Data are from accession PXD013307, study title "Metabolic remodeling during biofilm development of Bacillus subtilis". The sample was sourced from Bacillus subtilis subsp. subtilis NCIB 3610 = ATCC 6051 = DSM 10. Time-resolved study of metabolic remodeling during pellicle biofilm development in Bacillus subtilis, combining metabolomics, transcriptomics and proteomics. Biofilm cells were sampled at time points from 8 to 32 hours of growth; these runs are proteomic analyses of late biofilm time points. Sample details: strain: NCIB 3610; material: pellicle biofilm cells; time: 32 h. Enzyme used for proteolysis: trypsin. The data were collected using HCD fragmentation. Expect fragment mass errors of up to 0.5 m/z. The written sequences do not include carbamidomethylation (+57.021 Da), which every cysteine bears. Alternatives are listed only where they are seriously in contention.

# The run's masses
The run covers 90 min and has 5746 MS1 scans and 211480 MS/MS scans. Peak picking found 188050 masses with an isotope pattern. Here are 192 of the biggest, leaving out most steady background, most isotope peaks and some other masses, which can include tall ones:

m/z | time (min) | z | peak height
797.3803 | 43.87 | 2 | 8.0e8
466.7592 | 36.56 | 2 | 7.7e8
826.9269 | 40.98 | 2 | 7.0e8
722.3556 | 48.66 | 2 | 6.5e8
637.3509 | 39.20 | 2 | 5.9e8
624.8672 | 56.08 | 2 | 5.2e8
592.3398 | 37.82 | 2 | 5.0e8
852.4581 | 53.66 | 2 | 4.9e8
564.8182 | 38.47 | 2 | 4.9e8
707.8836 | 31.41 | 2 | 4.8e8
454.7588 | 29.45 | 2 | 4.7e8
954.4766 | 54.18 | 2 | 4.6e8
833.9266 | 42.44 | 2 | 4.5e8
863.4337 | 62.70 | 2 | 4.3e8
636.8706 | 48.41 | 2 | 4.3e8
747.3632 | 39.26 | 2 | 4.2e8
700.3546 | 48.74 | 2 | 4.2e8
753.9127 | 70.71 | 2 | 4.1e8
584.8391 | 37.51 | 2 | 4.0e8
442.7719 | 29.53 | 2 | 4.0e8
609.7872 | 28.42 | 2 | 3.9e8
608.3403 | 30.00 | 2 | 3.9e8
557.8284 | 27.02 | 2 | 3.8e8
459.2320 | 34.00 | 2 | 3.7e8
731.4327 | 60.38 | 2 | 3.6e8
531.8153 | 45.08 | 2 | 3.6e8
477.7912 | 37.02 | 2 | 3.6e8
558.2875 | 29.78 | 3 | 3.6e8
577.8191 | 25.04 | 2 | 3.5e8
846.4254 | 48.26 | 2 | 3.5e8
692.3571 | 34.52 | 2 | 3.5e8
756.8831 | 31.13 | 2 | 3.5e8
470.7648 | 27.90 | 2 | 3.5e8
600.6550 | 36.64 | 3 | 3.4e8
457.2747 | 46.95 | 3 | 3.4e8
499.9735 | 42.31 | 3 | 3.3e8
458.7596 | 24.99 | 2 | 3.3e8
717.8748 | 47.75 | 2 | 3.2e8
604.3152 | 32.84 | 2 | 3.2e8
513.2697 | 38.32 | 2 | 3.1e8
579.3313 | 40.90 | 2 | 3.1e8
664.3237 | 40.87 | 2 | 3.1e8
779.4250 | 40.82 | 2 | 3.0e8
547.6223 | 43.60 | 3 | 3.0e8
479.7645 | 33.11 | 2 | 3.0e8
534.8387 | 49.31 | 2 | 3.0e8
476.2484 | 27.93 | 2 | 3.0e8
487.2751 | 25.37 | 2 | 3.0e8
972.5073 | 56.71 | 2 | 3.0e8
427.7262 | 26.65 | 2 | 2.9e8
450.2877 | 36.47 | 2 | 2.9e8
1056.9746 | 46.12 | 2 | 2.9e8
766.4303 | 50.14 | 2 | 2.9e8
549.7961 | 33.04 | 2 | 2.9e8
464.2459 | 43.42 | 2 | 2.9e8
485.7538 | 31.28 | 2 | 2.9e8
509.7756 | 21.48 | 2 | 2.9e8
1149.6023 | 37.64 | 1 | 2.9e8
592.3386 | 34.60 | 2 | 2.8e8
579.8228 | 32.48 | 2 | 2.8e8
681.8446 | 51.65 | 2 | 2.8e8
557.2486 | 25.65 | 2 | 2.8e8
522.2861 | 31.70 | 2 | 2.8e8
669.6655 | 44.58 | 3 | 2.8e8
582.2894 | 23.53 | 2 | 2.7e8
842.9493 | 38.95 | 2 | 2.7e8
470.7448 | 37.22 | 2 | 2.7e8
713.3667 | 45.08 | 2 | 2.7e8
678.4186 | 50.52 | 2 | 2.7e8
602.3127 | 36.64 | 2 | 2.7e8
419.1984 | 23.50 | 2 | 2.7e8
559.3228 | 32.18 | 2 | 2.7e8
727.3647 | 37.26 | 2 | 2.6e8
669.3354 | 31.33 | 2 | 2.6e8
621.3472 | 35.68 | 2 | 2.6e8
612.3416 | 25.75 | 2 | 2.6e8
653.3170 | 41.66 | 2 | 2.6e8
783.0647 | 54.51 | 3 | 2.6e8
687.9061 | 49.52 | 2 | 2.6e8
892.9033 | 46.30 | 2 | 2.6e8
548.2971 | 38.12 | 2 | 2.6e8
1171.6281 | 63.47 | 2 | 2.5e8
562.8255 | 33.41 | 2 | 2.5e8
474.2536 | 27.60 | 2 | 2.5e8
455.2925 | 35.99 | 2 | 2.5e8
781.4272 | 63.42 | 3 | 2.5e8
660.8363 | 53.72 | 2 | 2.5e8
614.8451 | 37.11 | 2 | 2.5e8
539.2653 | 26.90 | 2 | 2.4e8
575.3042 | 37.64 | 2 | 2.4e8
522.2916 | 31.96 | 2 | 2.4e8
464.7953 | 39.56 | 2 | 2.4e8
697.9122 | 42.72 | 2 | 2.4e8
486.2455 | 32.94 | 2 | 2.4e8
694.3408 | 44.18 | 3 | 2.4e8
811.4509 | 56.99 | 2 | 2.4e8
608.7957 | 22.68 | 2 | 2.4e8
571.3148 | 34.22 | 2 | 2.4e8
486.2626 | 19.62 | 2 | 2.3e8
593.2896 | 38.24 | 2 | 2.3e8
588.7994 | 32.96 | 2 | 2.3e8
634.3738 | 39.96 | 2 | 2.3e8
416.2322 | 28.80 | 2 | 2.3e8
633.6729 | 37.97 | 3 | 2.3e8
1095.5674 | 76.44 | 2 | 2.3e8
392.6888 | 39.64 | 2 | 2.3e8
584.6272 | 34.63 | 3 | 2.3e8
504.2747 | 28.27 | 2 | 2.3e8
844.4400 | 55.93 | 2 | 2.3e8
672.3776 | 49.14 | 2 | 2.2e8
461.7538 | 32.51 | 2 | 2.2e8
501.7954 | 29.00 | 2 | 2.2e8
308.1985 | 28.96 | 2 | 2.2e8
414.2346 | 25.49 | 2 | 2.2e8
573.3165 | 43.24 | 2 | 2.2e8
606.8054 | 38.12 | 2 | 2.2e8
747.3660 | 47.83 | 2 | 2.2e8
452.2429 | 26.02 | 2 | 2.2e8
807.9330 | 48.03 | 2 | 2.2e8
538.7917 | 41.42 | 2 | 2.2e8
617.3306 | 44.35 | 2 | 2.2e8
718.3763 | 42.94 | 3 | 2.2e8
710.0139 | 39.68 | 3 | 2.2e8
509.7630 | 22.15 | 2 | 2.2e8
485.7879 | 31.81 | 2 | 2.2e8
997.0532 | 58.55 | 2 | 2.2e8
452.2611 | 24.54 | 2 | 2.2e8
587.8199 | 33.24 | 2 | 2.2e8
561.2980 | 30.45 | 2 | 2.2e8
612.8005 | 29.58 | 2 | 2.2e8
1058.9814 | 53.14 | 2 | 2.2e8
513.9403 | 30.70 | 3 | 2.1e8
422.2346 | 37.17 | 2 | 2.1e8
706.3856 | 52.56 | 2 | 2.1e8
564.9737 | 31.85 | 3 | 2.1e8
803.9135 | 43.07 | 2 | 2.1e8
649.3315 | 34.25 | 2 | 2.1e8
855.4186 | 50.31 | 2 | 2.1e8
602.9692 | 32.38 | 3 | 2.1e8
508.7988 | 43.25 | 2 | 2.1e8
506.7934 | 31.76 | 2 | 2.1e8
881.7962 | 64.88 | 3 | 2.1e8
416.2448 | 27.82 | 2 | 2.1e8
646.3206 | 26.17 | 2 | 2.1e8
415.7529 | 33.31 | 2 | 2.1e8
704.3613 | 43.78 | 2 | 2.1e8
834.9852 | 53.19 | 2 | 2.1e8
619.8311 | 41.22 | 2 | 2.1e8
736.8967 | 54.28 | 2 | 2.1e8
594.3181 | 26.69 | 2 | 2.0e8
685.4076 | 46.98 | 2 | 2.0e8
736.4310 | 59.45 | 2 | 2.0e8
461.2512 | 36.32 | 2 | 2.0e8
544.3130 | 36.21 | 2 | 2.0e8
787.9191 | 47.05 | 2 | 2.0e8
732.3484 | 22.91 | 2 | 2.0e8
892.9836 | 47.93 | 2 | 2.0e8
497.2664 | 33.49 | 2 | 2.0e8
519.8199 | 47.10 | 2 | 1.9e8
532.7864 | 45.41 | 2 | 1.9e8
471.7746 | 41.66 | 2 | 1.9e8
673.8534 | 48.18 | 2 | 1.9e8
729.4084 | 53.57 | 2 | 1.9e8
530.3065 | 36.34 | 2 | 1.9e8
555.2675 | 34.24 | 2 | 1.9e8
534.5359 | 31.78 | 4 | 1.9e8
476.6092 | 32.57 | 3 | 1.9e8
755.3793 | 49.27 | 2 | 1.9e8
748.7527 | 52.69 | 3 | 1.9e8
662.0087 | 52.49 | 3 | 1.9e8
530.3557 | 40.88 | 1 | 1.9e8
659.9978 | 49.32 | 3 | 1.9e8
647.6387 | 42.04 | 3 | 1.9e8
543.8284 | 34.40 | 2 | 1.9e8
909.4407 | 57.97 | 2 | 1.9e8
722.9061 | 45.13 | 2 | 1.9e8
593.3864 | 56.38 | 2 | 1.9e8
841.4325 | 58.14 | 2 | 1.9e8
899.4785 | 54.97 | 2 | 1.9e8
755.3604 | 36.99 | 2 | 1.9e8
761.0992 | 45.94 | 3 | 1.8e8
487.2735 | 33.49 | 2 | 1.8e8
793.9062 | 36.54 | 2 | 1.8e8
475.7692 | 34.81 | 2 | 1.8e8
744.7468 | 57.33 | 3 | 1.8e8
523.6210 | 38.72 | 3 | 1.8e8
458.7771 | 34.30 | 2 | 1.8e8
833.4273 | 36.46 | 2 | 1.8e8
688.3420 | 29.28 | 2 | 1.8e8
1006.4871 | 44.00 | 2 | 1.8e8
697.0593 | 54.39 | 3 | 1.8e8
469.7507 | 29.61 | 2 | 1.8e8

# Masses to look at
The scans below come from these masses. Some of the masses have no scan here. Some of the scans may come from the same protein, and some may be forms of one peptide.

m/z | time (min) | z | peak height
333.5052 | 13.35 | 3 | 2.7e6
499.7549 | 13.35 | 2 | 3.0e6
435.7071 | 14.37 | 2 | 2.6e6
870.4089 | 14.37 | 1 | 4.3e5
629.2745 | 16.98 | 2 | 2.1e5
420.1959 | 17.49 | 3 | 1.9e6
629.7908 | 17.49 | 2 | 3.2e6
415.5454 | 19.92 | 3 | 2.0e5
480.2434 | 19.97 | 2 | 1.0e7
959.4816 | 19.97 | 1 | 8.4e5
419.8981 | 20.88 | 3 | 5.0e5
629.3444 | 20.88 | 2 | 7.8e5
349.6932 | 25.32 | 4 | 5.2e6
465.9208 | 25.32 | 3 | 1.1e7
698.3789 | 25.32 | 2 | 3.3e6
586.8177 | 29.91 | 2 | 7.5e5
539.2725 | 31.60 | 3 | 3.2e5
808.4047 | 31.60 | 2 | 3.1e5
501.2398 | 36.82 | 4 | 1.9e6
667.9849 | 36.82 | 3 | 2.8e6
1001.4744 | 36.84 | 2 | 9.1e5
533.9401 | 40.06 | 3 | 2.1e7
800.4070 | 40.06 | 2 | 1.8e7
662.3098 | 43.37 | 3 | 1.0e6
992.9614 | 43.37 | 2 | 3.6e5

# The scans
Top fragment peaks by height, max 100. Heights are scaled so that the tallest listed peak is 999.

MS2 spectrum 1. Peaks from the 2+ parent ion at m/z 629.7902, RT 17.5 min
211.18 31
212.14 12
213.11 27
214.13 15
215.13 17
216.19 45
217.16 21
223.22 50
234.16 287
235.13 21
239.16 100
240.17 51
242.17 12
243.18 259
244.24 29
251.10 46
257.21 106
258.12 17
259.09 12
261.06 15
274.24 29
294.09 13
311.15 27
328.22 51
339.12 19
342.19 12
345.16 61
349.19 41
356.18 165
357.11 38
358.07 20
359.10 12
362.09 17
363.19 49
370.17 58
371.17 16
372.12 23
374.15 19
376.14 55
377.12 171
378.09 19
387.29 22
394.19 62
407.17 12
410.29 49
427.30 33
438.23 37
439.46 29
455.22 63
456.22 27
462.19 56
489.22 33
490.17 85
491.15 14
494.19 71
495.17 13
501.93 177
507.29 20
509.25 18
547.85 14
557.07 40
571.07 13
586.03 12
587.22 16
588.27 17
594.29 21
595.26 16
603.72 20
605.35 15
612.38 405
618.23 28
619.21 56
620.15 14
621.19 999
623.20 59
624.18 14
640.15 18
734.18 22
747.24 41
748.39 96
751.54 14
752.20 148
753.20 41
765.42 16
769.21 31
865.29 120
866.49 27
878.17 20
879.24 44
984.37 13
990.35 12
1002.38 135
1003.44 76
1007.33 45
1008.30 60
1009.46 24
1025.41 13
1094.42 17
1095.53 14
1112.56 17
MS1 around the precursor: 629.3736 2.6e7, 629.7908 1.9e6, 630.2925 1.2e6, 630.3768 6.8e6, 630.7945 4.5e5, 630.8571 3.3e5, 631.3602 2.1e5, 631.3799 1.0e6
Annotation:
ion	m/z
y2-H2O	216.19
y2	234.16
b2-H2O	239.16
b2	257.21
y3-H2O	345.16
y3	363.19
b3-H2O	376.14
b3-NH3	377.12
b3-NH3 iso1	378.09
b3	394.19
b4-H2O	489.22
b4-NH3	490.17
b4-NH3 iso1	491.15
y4	494.19
y4 iso1	495.17
y8²⁺	501.93
b5-H2O	618.23
b5-NH3	619.21
b5-NH3 iso1	620.15
p-H2O²⁺	621.19
y5	623.20
y5 iso1	624.18
y6-H2O	734.18
b6-H2O	747.24
b6-NH3	748.39
y6	752.20
y6 iso1	753.20
y7	865.29
b7-NH3	879.24
y8	1002.38
y8 iso1	1003.44
b8-H2O	1007.33
b8-NH3	1008.30
b8-NH3 iso1	1009.46
Possible peptides: {"QQHIEEMESK": "99%"}
Protein: Ribonuclease Y (rny, O31774)

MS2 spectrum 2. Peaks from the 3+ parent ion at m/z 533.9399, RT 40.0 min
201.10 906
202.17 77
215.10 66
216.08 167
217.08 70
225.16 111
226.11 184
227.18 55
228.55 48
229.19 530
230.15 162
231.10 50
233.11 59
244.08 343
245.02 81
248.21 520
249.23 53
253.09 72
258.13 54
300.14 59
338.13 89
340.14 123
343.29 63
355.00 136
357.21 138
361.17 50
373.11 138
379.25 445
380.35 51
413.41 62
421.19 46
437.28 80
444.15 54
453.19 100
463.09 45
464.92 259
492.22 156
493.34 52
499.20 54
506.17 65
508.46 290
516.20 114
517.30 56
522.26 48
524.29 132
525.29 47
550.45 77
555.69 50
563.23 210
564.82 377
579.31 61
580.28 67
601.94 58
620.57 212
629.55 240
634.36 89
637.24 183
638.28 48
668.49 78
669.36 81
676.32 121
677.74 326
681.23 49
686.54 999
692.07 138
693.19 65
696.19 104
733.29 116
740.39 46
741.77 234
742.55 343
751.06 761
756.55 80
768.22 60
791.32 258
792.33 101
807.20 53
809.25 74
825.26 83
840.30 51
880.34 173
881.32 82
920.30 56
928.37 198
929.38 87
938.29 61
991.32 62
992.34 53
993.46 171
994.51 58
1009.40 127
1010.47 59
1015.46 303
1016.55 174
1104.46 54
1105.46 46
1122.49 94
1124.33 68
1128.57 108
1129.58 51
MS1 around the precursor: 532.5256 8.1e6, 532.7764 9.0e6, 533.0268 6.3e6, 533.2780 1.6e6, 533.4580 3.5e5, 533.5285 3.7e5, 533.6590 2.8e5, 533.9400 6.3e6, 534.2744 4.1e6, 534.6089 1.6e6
Annotation:
ion	m/z
a2	201.10
b2	229.19
y2	248.21
b3	343.29
y3-H2O	361.17
y3	379.25
y3 iso1	380.35
y8²⁺	464.92
y4	492.22
y4 iso1	493.34
y9²⁺	508.46
y5	563.23
y10²⁺	564.82
y11²⁺	629.55
y6	676.32
y12²⁺	686.54
y13²⁺	751.06
y7	791.32
y7 iso1	792.33
b7	809.25
y8	928.37
y8 iso1	929.38
y9	1015.46
y9 iso1	1016.55
y10	1128.57
y10 iso1	1129.58
Possible peptides: {"VENELSHDIAIMTK": "99%"}
Protein: Ribonuclease Y (rny, O31774)

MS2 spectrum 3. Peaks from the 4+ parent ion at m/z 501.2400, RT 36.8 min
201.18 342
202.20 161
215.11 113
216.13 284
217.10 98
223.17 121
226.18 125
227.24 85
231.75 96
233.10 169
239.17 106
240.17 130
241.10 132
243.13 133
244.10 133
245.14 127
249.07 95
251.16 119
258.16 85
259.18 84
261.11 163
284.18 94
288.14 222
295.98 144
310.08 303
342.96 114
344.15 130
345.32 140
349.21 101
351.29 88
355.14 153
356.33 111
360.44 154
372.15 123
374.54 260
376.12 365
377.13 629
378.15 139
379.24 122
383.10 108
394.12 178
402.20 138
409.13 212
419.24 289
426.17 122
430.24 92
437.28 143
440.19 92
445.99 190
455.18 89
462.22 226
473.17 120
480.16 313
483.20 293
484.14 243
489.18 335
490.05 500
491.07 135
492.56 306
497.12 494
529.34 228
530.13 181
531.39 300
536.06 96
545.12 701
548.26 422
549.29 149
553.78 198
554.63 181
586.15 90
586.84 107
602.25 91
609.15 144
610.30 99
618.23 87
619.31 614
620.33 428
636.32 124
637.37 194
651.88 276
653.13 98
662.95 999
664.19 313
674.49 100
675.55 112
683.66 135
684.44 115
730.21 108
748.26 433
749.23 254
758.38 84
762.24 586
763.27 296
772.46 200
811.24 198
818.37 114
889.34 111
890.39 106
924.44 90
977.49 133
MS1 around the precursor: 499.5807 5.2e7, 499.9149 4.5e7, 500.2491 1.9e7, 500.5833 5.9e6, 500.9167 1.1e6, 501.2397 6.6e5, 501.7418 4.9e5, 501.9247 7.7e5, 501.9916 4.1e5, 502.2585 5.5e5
Annotation:
ion	m/z
y2	288.14
b3-H2O	376.12
b3	394.12
y3	419.24
y8²⁺	489.18
y4	548.26
y4 iso1	549.29
y9²⁺	553.78
b5-H2O	618.23
y10²⁺	619.31
b5	636.32
y5	662.95
y12²⁺	748.26
y6	762.24
y6 iso1	763.27
y8	977.49
Possible peptides: {"QQHIEEMESKVDEMIR": "99%"}
Protein: Ribonuclease Y (rny, O31774)

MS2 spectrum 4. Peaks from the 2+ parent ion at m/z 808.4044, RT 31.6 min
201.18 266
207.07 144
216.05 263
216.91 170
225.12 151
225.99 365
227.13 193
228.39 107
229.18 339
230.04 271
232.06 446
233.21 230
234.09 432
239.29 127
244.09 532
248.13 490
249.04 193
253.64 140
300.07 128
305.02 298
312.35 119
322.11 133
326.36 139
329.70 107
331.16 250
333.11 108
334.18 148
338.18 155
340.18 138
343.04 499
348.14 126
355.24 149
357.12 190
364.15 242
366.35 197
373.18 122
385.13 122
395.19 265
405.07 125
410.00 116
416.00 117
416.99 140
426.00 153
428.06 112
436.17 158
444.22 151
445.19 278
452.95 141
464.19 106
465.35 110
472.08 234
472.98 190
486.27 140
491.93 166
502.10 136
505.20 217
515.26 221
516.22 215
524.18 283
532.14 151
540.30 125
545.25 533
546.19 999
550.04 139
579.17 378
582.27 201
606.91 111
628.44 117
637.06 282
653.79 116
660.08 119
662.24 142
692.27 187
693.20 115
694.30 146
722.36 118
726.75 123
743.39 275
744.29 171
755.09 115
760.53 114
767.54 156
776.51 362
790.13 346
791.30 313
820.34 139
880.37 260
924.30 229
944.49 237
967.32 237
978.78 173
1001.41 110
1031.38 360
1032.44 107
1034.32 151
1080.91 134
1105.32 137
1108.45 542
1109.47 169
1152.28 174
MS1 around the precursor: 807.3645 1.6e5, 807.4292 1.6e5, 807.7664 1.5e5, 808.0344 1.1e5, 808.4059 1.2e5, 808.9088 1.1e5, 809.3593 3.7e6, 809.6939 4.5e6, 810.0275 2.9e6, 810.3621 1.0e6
Against scan 2, this peptide measures about 16.00 Da heavier. The peaks in common include that scan's b2, b3 and y2. Moved by the same mass: that scan's y3 to 395.19, y5 to 579.17, y6 to 692.27, y8 to 944.49, y9 to 1031.38.
Annotation:
ion	m/z
a2	201.18
b2	229.18
y2	248.13
b3	343.04
y3	395.19
a4	444.22
b4	472.08
y5	579.17
y6	692.27
b8	924.30
y8	944.49
y9	1031.38
y9 iso1	1032.44
b10	1108.45
b10 iso1	1109.47
Possible peptides: {"VENELSHDIAIM[Oxidation]TK": "99%"}
Protein: Ribonuclease Y (rny, O31774)

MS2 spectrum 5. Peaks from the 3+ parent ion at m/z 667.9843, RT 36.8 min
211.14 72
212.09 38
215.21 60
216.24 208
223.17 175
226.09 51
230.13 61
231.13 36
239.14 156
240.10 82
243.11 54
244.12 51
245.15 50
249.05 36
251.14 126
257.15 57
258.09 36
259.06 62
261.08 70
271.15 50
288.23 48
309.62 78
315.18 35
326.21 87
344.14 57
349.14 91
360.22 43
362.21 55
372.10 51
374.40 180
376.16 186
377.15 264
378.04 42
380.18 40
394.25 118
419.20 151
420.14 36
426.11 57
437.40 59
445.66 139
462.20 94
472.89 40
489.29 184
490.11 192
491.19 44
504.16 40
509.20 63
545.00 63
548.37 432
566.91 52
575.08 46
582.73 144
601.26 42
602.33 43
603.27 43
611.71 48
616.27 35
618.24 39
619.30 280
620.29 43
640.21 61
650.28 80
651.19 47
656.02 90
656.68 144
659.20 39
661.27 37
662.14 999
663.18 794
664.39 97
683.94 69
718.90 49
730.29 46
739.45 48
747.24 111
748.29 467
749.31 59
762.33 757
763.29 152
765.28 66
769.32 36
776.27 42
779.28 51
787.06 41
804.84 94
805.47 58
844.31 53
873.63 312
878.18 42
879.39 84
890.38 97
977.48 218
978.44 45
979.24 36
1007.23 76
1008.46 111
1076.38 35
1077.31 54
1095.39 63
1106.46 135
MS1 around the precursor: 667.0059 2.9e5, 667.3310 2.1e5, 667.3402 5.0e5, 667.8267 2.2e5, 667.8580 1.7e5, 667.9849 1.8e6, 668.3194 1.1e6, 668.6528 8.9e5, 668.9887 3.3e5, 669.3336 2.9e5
Same neutral mass as scan 3, in a different charge state and at about the same time. Recurring here: scan 3's b3, y2, y3, y4, y6, y8 and y12²⁺.
Annotation:
ion	m/z
b2-H2O	239.14
b2	257.15
y2	288.23
b3-H2O	376.16
b3-NH3	377.15
b3-NH3 iso1	378.04
b3	394.25
y3	419.20
y3 iso1	420.14
y7²⁺	445.66
y8²⁺ or b4-H2O	489.29
b4-NH3	490.11
b4-NH3 iso1	491.19
y4	548.37
y14³⁺	582.73
y10²⁺ or b5-NH3	619.30
p-H2O³⁺	662.14
b6-H2O	747.24
y12²⁺	748.29
y6	762.33
y6 iso1	763.29
b6	765.28
y13²⁺	804.84
y14²⁺	873.63
b7-NH3	879.39
y7	890.38
y8	977.48
y8 iso1	978.44
y9	1106.46
Possible peptides: {"QQHIEEMESKVDEMIR": "99%"}
Protein: Ribonuclease Y (rny, O31774)

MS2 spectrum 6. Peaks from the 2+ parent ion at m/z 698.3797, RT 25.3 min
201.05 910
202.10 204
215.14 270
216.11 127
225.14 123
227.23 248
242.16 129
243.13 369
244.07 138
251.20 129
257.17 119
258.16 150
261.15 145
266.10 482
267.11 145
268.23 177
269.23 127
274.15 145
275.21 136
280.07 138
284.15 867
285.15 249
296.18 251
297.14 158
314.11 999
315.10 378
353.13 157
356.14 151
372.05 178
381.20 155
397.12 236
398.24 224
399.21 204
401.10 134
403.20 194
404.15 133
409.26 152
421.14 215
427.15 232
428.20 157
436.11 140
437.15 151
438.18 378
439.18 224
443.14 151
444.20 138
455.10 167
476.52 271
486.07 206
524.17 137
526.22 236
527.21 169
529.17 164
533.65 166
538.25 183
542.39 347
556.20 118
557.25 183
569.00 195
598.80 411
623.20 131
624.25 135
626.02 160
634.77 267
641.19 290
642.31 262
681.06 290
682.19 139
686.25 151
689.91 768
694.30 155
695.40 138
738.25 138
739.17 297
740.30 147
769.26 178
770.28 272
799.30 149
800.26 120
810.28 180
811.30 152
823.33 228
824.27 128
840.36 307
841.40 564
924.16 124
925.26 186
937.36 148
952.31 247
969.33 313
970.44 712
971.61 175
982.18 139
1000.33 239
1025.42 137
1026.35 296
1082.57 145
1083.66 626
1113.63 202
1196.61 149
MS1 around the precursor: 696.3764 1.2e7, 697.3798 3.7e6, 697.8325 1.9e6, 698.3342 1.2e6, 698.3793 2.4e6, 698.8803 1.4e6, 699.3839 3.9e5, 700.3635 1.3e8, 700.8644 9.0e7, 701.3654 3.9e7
Annotation:
ion	m/z
b2	201.05
y2-H2O	266.10
y2	284.15
b3-H2O	296.18
b3	314.11
y3	397.12
b4-H2O	409.26
b4	427.15
y4	526.22
b5-H2O	538.25
b5	556.20
y10²⁺	598.80
y5-H2O	623.20
y5-NH3	624.25
y5	641.19
y6	769.26
y7-NH3	823.33
y7-NH3 iso1	824.27
y7	840.36
y8	969.33
y9	1082.57
Possible peptides: {"EALLEAKDEIHK": "99%"}
Protein: Ribonuclease Y (rny, O31774)

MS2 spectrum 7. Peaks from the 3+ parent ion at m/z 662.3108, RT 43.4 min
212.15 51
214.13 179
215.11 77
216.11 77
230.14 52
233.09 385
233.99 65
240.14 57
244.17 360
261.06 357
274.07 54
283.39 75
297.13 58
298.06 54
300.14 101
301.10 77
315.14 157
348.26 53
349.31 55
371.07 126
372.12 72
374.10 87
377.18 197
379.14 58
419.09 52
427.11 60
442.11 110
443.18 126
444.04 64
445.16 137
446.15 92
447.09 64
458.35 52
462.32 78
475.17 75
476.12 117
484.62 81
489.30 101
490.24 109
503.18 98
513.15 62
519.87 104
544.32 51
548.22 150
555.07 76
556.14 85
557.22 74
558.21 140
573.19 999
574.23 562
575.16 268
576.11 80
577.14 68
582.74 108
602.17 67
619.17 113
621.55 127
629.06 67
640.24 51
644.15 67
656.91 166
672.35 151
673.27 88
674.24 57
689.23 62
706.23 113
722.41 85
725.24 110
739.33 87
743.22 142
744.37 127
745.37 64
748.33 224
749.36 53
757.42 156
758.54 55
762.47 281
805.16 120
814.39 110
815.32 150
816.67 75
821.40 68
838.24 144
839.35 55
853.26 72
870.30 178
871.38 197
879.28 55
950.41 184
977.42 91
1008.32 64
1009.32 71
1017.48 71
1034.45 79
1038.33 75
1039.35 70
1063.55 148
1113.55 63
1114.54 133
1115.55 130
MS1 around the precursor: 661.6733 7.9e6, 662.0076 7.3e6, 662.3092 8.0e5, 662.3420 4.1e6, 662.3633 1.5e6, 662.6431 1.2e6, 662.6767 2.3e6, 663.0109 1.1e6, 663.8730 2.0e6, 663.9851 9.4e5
Against scan 3, the neutral mass is about 17.02 Da lighter. Shared peaks include that scan's y6, y8 and y8²⁺. Shifted by that mass: scan 3's b3 to 377.18.
Annotation:
ion	m/z
a2	212.15
b2	240.14
b3	377.18
y8²⁺	489.30
b4	490.24
y4 or b9²⁺	548.22
y14³⁺	582.74
b5 or y10²⁺	619.17
b6 or y12²⁺	748.33
y6	762.47
y13²⁺	805.16
b7	879.28
y8	977.42
b8	1008.32
Possible peptides: {"[Gln->pyro-Glu]-QQHIEEMESKVDEMIR": "99%"}
Protein: Ribonuclease Y (rny, O31774)

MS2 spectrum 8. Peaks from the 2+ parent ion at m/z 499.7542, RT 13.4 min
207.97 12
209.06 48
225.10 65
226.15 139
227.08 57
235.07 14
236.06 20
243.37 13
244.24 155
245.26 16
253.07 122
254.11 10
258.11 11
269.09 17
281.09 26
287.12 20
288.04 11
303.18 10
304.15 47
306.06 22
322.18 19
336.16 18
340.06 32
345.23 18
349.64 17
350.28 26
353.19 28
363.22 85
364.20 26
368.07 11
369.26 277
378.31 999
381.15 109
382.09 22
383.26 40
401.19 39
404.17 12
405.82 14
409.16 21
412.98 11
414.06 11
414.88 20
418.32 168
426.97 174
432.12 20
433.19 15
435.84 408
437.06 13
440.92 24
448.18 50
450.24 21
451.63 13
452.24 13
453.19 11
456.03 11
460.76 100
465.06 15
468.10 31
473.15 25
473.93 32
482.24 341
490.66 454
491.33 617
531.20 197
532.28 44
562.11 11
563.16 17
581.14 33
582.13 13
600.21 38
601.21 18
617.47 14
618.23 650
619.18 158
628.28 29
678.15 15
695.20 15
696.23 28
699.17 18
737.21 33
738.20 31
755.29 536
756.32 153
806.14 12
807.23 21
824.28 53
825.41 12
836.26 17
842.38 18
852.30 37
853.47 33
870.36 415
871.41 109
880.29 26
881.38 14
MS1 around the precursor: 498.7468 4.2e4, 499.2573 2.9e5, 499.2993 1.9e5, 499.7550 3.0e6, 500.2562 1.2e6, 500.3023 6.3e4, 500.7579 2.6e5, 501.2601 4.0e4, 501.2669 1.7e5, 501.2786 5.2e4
Annotation:
ion	m/z
b2-H2O	226.15
b2	244.24
y2-NH3	287.12
y2	304.15
a3	353.19
b3-H2O	363.22
y6-H2O²⁺	369.26
y6²⁺	378.31
b3	381.15
b3 iso1	382.09
y3-NH3	401.19
y3	418.32
y7²⁺	435.84
b4-H2O	450.24
b4	468.10
p-H2O²⁺	490.66
y4	531.20
y4 iso1	532.28
y5-H2O	600.21
y5	618.23
y5 iso1	619.18
y6-H2O	737.21
y6	755.29
y6 iso1	756.32
b7-NH3	807.23
b7	824.28
b7 iso1	825.41
y7-H2O	852.30
y7	870.36
y7 iso1	871.41
Possible peptides: {"KDHSLNER": "99%"}
Protein: Ribonuclease Y (rny, O31774)

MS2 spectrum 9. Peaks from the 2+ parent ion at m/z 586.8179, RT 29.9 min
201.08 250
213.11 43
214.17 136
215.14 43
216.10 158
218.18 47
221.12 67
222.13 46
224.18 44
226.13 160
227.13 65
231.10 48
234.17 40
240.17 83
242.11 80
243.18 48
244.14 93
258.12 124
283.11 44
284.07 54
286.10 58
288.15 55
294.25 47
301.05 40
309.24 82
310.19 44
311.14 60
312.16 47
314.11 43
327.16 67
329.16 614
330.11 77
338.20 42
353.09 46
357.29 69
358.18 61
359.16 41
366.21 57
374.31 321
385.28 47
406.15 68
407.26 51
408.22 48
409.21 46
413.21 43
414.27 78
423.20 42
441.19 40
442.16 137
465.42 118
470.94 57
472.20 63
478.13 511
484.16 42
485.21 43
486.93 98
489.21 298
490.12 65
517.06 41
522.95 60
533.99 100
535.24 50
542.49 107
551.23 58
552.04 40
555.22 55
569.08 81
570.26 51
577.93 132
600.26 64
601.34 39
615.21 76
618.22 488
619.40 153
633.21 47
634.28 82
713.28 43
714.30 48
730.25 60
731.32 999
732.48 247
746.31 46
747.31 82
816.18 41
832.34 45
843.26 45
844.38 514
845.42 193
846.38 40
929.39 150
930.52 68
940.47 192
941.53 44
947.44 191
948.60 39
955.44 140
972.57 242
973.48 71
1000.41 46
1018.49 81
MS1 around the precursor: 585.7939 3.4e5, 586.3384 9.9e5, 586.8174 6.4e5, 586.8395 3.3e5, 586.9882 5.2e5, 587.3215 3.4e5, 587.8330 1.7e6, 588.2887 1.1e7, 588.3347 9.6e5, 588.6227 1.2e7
Annotation:
ion	m/z
b2	201.08
y2-NH3	286.10
a3	301.05
b3-H2O	311.14
b3	329.16
y3	374.31
b4	442.16
y4-NH3	472.20
y8²⁺	486.93
y4	489.21
y4 iso1	490.12
b5	555.22
p-H2O²⁺	577.93
y5-H2O	600.26
y5	618.22
y5 iso1	619.40
y6-NH3	714.30
y6	731.32
y6 iso1	732.48
y7	844.38
y7 iso1	845.42
y8-NH3	955.44
y8	972.57
y8 iso1	973.48
Possible peptides: {"AEQILEDAKR": "99%"}
Protein: Ribonuclease Y (rny, O31774)

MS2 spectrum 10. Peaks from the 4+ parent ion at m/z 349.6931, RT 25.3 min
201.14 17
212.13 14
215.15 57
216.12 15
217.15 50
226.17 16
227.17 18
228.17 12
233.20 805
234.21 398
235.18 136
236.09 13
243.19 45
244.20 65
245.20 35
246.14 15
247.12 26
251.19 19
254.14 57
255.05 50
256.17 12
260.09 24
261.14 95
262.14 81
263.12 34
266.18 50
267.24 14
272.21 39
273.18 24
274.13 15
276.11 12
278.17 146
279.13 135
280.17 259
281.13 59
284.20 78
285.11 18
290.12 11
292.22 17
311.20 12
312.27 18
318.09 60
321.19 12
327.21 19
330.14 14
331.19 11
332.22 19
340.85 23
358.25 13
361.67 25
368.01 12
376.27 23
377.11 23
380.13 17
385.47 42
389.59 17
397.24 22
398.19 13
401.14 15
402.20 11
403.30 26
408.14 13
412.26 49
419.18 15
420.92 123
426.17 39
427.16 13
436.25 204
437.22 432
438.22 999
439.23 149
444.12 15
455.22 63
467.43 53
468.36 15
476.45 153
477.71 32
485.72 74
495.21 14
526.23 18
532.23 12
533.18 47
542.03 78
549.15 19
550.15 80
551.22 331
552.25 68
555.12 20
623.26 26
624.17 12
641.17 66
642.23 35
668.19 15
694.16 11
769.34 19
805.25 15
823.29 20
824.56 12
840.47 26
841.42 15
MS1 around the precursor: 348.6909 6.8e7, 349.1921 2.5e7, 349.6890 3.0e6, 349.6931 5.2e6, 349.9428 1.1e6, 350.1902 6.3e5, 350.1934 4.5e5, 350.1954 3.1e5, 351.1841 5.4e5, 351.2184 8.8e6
Same neutral mass as scan 6, at another charge and at about the same time. The peaks in common include scan 6's y2, y3 and y7.
Annotation:
ion	m/z
y2-H2O	266.18
y2	284.20
y3	397.24
y7²⁺	420.92
y8-H2O²⁺	476.45
y9²⁺	542.03
y7	840.47
y7 iso1	841.42
Possible peptides: {"EALLEAKDEIHK": "90%"}
Protein: Ribonuclease Y (rny, O31774)

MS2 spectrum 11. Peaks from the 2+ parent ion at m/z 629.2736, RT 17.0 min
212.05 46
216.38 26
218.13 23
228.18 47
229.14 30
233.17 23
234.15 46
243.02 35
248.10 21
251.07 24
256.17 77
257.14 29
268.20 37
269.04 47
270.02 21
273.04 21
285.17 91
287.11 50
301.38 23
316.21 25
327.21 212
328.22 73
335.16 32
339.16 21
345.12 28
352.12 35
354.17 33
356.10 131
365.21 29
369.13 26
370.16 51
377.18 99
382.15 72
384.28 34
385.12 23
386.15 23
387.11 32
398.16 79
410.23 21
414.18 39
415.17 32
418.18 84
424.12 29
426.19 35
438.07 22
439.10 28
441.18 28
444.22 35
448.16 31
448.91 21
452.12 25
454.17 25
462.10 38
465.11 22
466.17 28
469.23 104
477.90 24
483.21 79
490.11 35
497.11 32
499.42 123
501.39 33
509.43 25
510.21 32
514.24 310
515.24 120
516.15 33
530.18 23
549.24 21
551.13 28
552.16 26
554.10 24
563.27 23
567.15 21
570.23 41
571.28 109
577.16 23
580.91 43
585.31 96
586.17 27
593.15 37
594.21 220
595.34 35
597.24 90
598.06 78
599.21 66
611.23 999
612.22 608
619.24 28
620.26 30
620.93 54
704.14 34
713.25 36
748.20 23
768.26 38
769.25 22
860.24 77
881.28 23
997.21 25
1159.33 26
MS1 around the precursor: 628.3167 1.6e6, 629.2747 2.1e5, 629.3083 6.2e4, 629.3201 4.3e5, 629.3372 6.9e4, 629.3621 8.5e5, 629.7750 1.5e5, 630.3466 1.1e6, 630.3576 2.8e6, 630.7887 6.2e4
Annotation:
ion	m/z
a2	212.05
y2	234.15
b3	377.18
b4	490.11
y4	510.21
b5	619.24
b6	748.20
y6	768.26
y6 iso1	769.25
Possible peptides: {"[Gln->pyro-Glu]-QQHIEEM[Oxidation]ESK": "90%"}
Protein: Ribonuclease Y (rny, O31774)

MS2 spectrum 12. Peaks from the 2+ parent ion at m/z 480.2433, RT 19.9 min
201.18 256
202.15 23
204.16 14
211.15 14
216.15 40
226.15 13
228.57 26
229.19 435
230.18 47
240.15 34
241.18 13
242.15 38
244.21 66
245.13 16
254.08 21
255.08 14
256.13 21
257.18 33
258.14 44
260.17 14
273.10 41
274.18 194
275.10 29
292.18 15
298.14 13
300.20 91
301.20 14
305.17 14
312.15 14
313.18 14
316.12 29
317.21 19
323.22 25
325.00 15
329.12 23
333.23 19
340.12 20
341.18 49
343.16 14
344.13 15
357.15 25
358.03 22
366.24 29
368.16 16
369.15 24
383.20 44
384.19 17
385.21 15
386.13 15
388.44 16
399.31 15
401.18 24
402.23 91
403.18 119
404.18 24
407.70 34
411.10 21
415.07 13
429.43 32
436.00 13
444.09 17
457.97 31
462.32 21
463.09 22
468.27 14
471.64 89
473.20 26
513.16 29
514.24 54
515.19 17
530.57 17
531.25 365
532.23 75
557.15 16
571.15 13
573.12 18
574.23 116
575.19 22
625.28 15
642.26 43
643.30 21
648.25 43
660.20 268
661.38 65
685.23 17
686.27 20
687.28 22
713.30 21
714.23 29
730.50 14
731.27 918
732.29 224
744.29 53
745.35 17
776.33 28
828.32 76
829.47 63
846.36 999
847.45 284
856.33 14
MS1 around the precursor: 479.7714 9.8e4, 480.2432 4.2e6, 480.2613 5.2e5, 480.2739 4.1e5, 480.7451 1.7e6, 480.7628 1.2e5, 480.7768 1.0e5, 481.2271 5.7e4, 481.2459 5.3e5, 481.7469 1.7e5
Annotation:
ion	m/z
a2	201.18
b2	229.19
y2-H2O	256.13
y2	274.18
b3	300.20
a4	401.18
y3	403.18
y3 iso1	404.18
b4-H2O	411.10
y4-NH3	514.24
y4-NH3 iso1	515.19
y4	531.25
y4 iso1	532.23
y5-H2O	642.26
y5	660.20
y5 iso1	661.38
b6	686.27
y6-H2O	713.30
y6	731.27
y6 iso1	732.29
y7-H2O	828.32
y7	846.36
y7 iso1	847.45
Possible peptides: {"IDAEQEVR": "99%"}
Protein: Ribonuclease Y (rny, O31774)

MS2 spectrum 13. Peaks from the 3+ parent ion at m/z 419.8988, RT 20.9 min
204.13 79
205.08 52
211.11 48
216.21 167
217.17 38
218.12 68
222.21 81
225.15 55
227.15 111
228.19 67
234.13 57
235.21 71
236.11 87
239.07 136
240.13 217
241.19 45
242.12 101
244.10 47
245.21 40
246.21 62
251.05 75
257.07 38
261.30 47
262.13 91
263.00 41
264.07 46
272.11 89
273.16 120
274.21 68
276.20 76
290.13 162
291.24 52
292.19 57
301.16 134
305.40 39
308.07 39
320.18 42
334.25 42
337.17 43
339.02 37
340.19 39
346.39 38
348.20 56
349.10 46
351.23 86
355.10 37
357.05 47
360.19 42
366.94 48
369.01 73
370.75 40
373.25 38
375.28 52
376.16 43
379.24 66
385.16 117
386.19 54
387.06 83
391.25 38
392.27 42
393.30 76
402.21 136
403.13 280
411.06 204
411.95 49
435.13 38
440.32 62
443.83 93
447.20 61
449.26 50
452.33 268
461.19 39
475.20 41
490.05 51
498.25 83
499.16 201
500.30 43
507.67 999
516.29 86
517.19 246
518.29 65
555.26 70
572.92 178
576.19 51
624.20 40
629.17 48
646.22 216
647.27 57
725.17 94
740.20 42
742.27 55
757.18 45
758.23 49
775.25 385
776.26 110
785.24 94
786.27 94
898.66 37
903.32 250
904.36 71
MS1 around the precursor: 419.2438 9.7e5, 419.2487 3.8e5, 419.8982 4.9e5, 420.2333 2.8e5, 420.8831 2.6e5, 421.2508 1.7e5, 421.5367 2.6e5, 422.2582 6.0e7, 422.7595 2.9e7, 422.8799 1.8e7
Annotation:
ion	m/z
b2	227.15
b4²⁺	242.12
y2	290.13
b3-H2O	337.17
b3	355.10
y3-H2O	385.16
y3	403.13
y7²⁺	452.33
y4-H2O	499.16
y4-H2O iso1	500.30
y8-H2O²⁺ or y8-NH3²⁺	507.67
y8²⁺	516.29
y4	517.19
y4 iso1	518.29
y9²⁺	572.92
y5	646.22
y5 iso1	647.27
y6	775.25
y6 iso1	776.26
y7	903.32
y7 iso1	904.36
Possible peptides: {"LLQKEENLDR": "99%"}
Protein: Ribonuclease Y (rny, O31774)

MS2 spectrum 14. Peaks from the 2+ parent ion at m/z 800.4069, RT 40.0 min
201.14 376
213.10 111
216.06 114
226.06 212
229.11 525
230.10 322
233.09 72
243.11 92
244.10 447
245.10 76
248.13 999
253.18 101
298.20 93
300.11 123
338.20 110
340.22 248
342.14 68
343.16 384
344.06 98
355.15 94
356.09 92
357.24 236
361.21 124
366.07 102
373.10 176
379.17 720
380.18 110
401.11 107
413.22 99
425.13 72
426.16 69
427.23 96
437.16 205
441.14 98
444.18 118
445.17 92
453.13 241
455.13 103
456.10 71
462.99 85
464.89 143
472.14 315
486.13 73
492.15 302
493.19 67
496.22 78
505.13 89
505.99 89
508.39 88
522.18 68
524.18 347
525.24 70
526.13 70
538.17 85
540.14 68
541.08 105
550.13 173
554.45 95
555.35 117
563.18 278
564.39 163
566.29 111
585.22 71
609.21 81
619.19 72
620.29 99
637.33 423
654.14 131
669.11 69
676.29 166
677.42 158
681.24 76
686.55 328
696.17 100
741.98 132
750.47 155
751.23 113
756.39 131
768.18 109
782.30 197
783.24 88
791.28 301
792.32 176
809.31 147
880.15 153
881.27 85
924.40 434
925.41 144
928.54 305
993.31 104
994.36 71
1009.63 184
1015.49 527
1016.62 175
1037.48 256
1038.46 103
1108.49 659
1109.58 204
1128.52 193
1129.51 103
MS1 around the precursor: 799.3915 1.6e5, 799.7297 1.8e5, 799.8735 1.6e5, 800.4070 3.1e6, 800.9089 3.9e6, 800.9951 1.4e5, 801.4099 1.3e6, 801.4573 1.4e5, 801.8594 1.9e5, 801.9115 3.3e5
The same neutral mass as scan 2, in a different charge state and at about the same time. Shared peaks include scan 2's y5, y6, y8, y8²⁺, y9, y9²⁺, y10 and y12²⁺.
Annotation:
ion	m/z
a2	201.14
b2	229.11
y2	248.13
b3	343.16
y3-H2O	361.21
y3	379.17
y3 iso1	380.18
a4	444.18
b4-NH3	455.13
y8²⁺	464.89
b4	472.14
y4	492.15
y4 iso1	493.19
y9²⁺	508.39
y5	563.18
b5	585.22
y6	676.29
y12²⁺	686.55
b7	809.31
b8	924.40
b8 iso1	925.41
y8	928.54
y9	1015.49
y9 iso1	1016.62
b9	1037.48
b9 iso1	1038.46
b10	1108.49
b10 iso1	1109.58
y10	1128.52
y10 iso1	1129.51
Possible peptides: {"VENELSHDIAIMTK": "99%"}
Protein: Ribonuclease Y (rny, O31774)

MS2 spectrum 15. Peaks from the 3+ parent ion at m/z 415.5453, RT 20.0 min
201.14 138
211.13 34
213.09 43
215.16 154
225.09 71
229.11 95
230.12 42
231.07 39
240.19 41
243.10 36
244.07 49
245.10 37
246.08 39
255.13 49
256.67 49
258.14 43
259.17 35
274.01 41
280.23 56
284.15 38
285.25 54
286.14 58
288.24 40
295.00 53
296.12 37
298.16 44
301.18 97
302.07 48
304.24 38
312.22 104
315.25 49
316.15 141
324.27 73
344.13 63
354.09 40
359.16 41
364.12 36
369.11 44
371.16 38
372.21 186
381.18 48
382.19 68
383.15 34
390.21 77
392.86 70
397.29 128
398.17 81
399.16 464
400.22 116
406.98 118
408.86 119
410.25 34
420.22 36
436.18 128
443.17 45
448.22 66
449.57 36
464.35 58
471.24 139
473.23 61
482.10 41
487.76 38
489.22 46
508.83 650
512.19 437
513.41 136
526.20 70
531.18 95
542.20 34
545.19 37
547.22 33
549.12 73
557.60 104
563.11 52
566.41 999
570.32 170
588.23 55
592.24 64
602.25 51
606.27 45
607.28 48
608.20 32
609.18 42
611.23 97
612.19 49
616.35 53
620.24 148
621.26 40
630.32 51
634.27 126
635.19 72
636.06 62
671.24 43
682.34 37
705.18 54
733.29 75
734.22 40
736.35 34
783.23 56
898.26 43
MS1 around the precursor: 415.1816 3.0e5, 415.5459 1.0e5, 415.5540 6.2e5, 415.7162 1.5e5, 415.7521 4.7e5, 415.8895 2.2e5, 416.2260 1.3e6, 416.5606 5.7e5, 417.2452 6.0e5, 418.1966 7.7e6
Annotation:
ion	m/z
a2	201.14
b4²⁺	215.16
b2	229.11
y2	304.24
y7³⁺	316.15
y6²⁺	408.86
b8²⁺	471.24
y8²⁺	508.83
y9²⁺	566.41
Possible peptides: {"IDAEQEVRER": "99%"}
Protein: Ribonuclease Y (rny, O31774)

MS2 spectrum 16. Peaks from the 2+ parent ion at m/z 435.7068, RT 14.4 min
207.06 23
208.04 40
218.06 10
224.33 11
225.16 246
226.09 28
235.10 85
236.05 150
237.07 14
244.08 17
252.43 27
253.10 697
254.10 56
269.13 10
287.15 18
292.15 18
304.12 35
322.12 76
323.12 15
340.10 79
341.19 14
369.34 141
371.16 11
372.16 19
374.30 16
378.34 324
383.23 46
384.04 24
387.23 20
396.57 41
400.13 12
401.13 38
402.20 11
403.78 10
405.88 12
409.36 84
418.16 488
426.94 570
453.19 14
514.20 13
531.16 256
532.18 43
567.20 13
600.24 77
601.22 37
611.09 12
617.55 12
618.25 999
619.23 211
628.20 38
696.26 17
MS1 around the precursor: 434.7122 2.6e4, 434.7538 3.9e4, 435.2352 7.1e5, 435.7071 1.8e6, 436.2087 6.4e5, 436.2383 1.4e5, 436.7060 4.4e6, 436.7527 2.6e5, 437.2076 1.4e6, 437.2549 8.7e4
Against scan 8, the neutral mass is about 128.09 Da lighter. Shared peaks include scan 8's y2, y3, y4, y5 and y6²⁺. Moved by the same mass: that scan's b3 to 253.10 (b2 here), b4 to 340.10 (b3 here).
Annotation:
ion	m/z
a2	225.16
b2-H2O	235.10
b2-NH3	236.05
b2	253.10
y2	304.12
b3-H2O	322.12
b3	340.10
y6-H2O²⁺	369.34
y6²⁺	378.34
y3-NH3	401.13
y3-NH3 iso1	402.20
y3	418.16
p-H2O²⁺	426.94
y4	531.16
y4 iso1	532.18
y5-H2O	600.24
y5	618.25
y5 iso1	619.23
Possible peptides: {"DHSLNER": "99%"}
Protein: Ribonuclease Y (rny, O31774)

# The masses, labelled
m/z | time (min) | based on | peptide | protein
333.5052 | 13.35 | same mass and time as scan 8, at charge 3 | KDHSLNER | rny
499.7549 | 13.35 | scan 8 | KDHSLNER | rny
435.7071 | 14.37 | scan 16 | DHSLNER | rny
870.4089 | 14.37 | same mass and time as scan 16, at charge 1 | DHSLNER | rny
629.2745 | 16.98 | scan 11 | [Gln->pyro-Glu]-QQHIEEM[Oxidation]ESK | rny
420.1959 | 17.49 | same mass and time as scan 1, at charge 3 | QQHIEEMESK | rny
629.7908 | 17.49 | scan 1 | QQHIEEMESK | rny
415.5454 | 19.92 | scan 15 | IDAEQEVRER | rny
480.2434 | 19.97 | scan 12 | IDAEQEVR | rny
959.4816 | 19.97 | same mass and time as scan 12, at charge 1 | IDAEQEVR | rny
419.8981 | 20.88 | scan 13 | LLQKEENLDR | rny
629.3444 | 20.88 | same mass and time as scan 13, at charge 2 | LLQKEENLDR | rny
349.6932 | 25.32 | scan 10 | EALLEAKDEIHK | rny
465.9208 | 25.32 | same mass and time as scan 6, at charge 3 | EALLEAKDEIHK | rny
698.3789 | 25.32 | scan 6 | EALLEAKDEIHK | rny
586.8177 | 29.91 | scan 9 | AEQILEDAKR | rny
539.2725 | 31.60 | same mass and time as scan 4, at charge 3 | VENELSHDIAIM[Oxidation]TK | rny
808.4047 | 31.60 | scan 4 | VENELSHDIAIM[Oxidation]TK | rny
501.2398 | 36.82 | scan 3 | QQHIEEMESKVDEMIR | rny
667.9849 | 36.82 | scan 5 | QQHIEEMESKVDEMIR | rny
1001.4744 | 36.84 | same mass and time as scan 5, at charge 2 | QQHIEEMESKVDEMIR | rny
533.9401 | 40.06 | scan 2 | VENELSHDIAIMTK | rny
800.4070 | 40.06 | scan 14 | VENELSHDIAIMTK | rny
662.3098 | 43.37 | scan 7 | [Gln->pyro-Glu]-QQHIEEMESKVDEMIR | rny
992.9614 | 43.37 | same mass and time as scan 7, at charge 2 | [Gln->pyro-Glu]-QQHIEEMESKVDEMIR | rny

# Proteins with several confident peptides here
- Scans 1, 2, 3, 4, 5, 6, 7, 8, 9, 10, 11, 12, 13, 14, 15 and 16: 10 peptides of Ribonuclease Y (rny, O31774). These scans cover residues 40-49, 57-68, 71-80, 91-100, 115-138 and 163-176 of its 520 residues.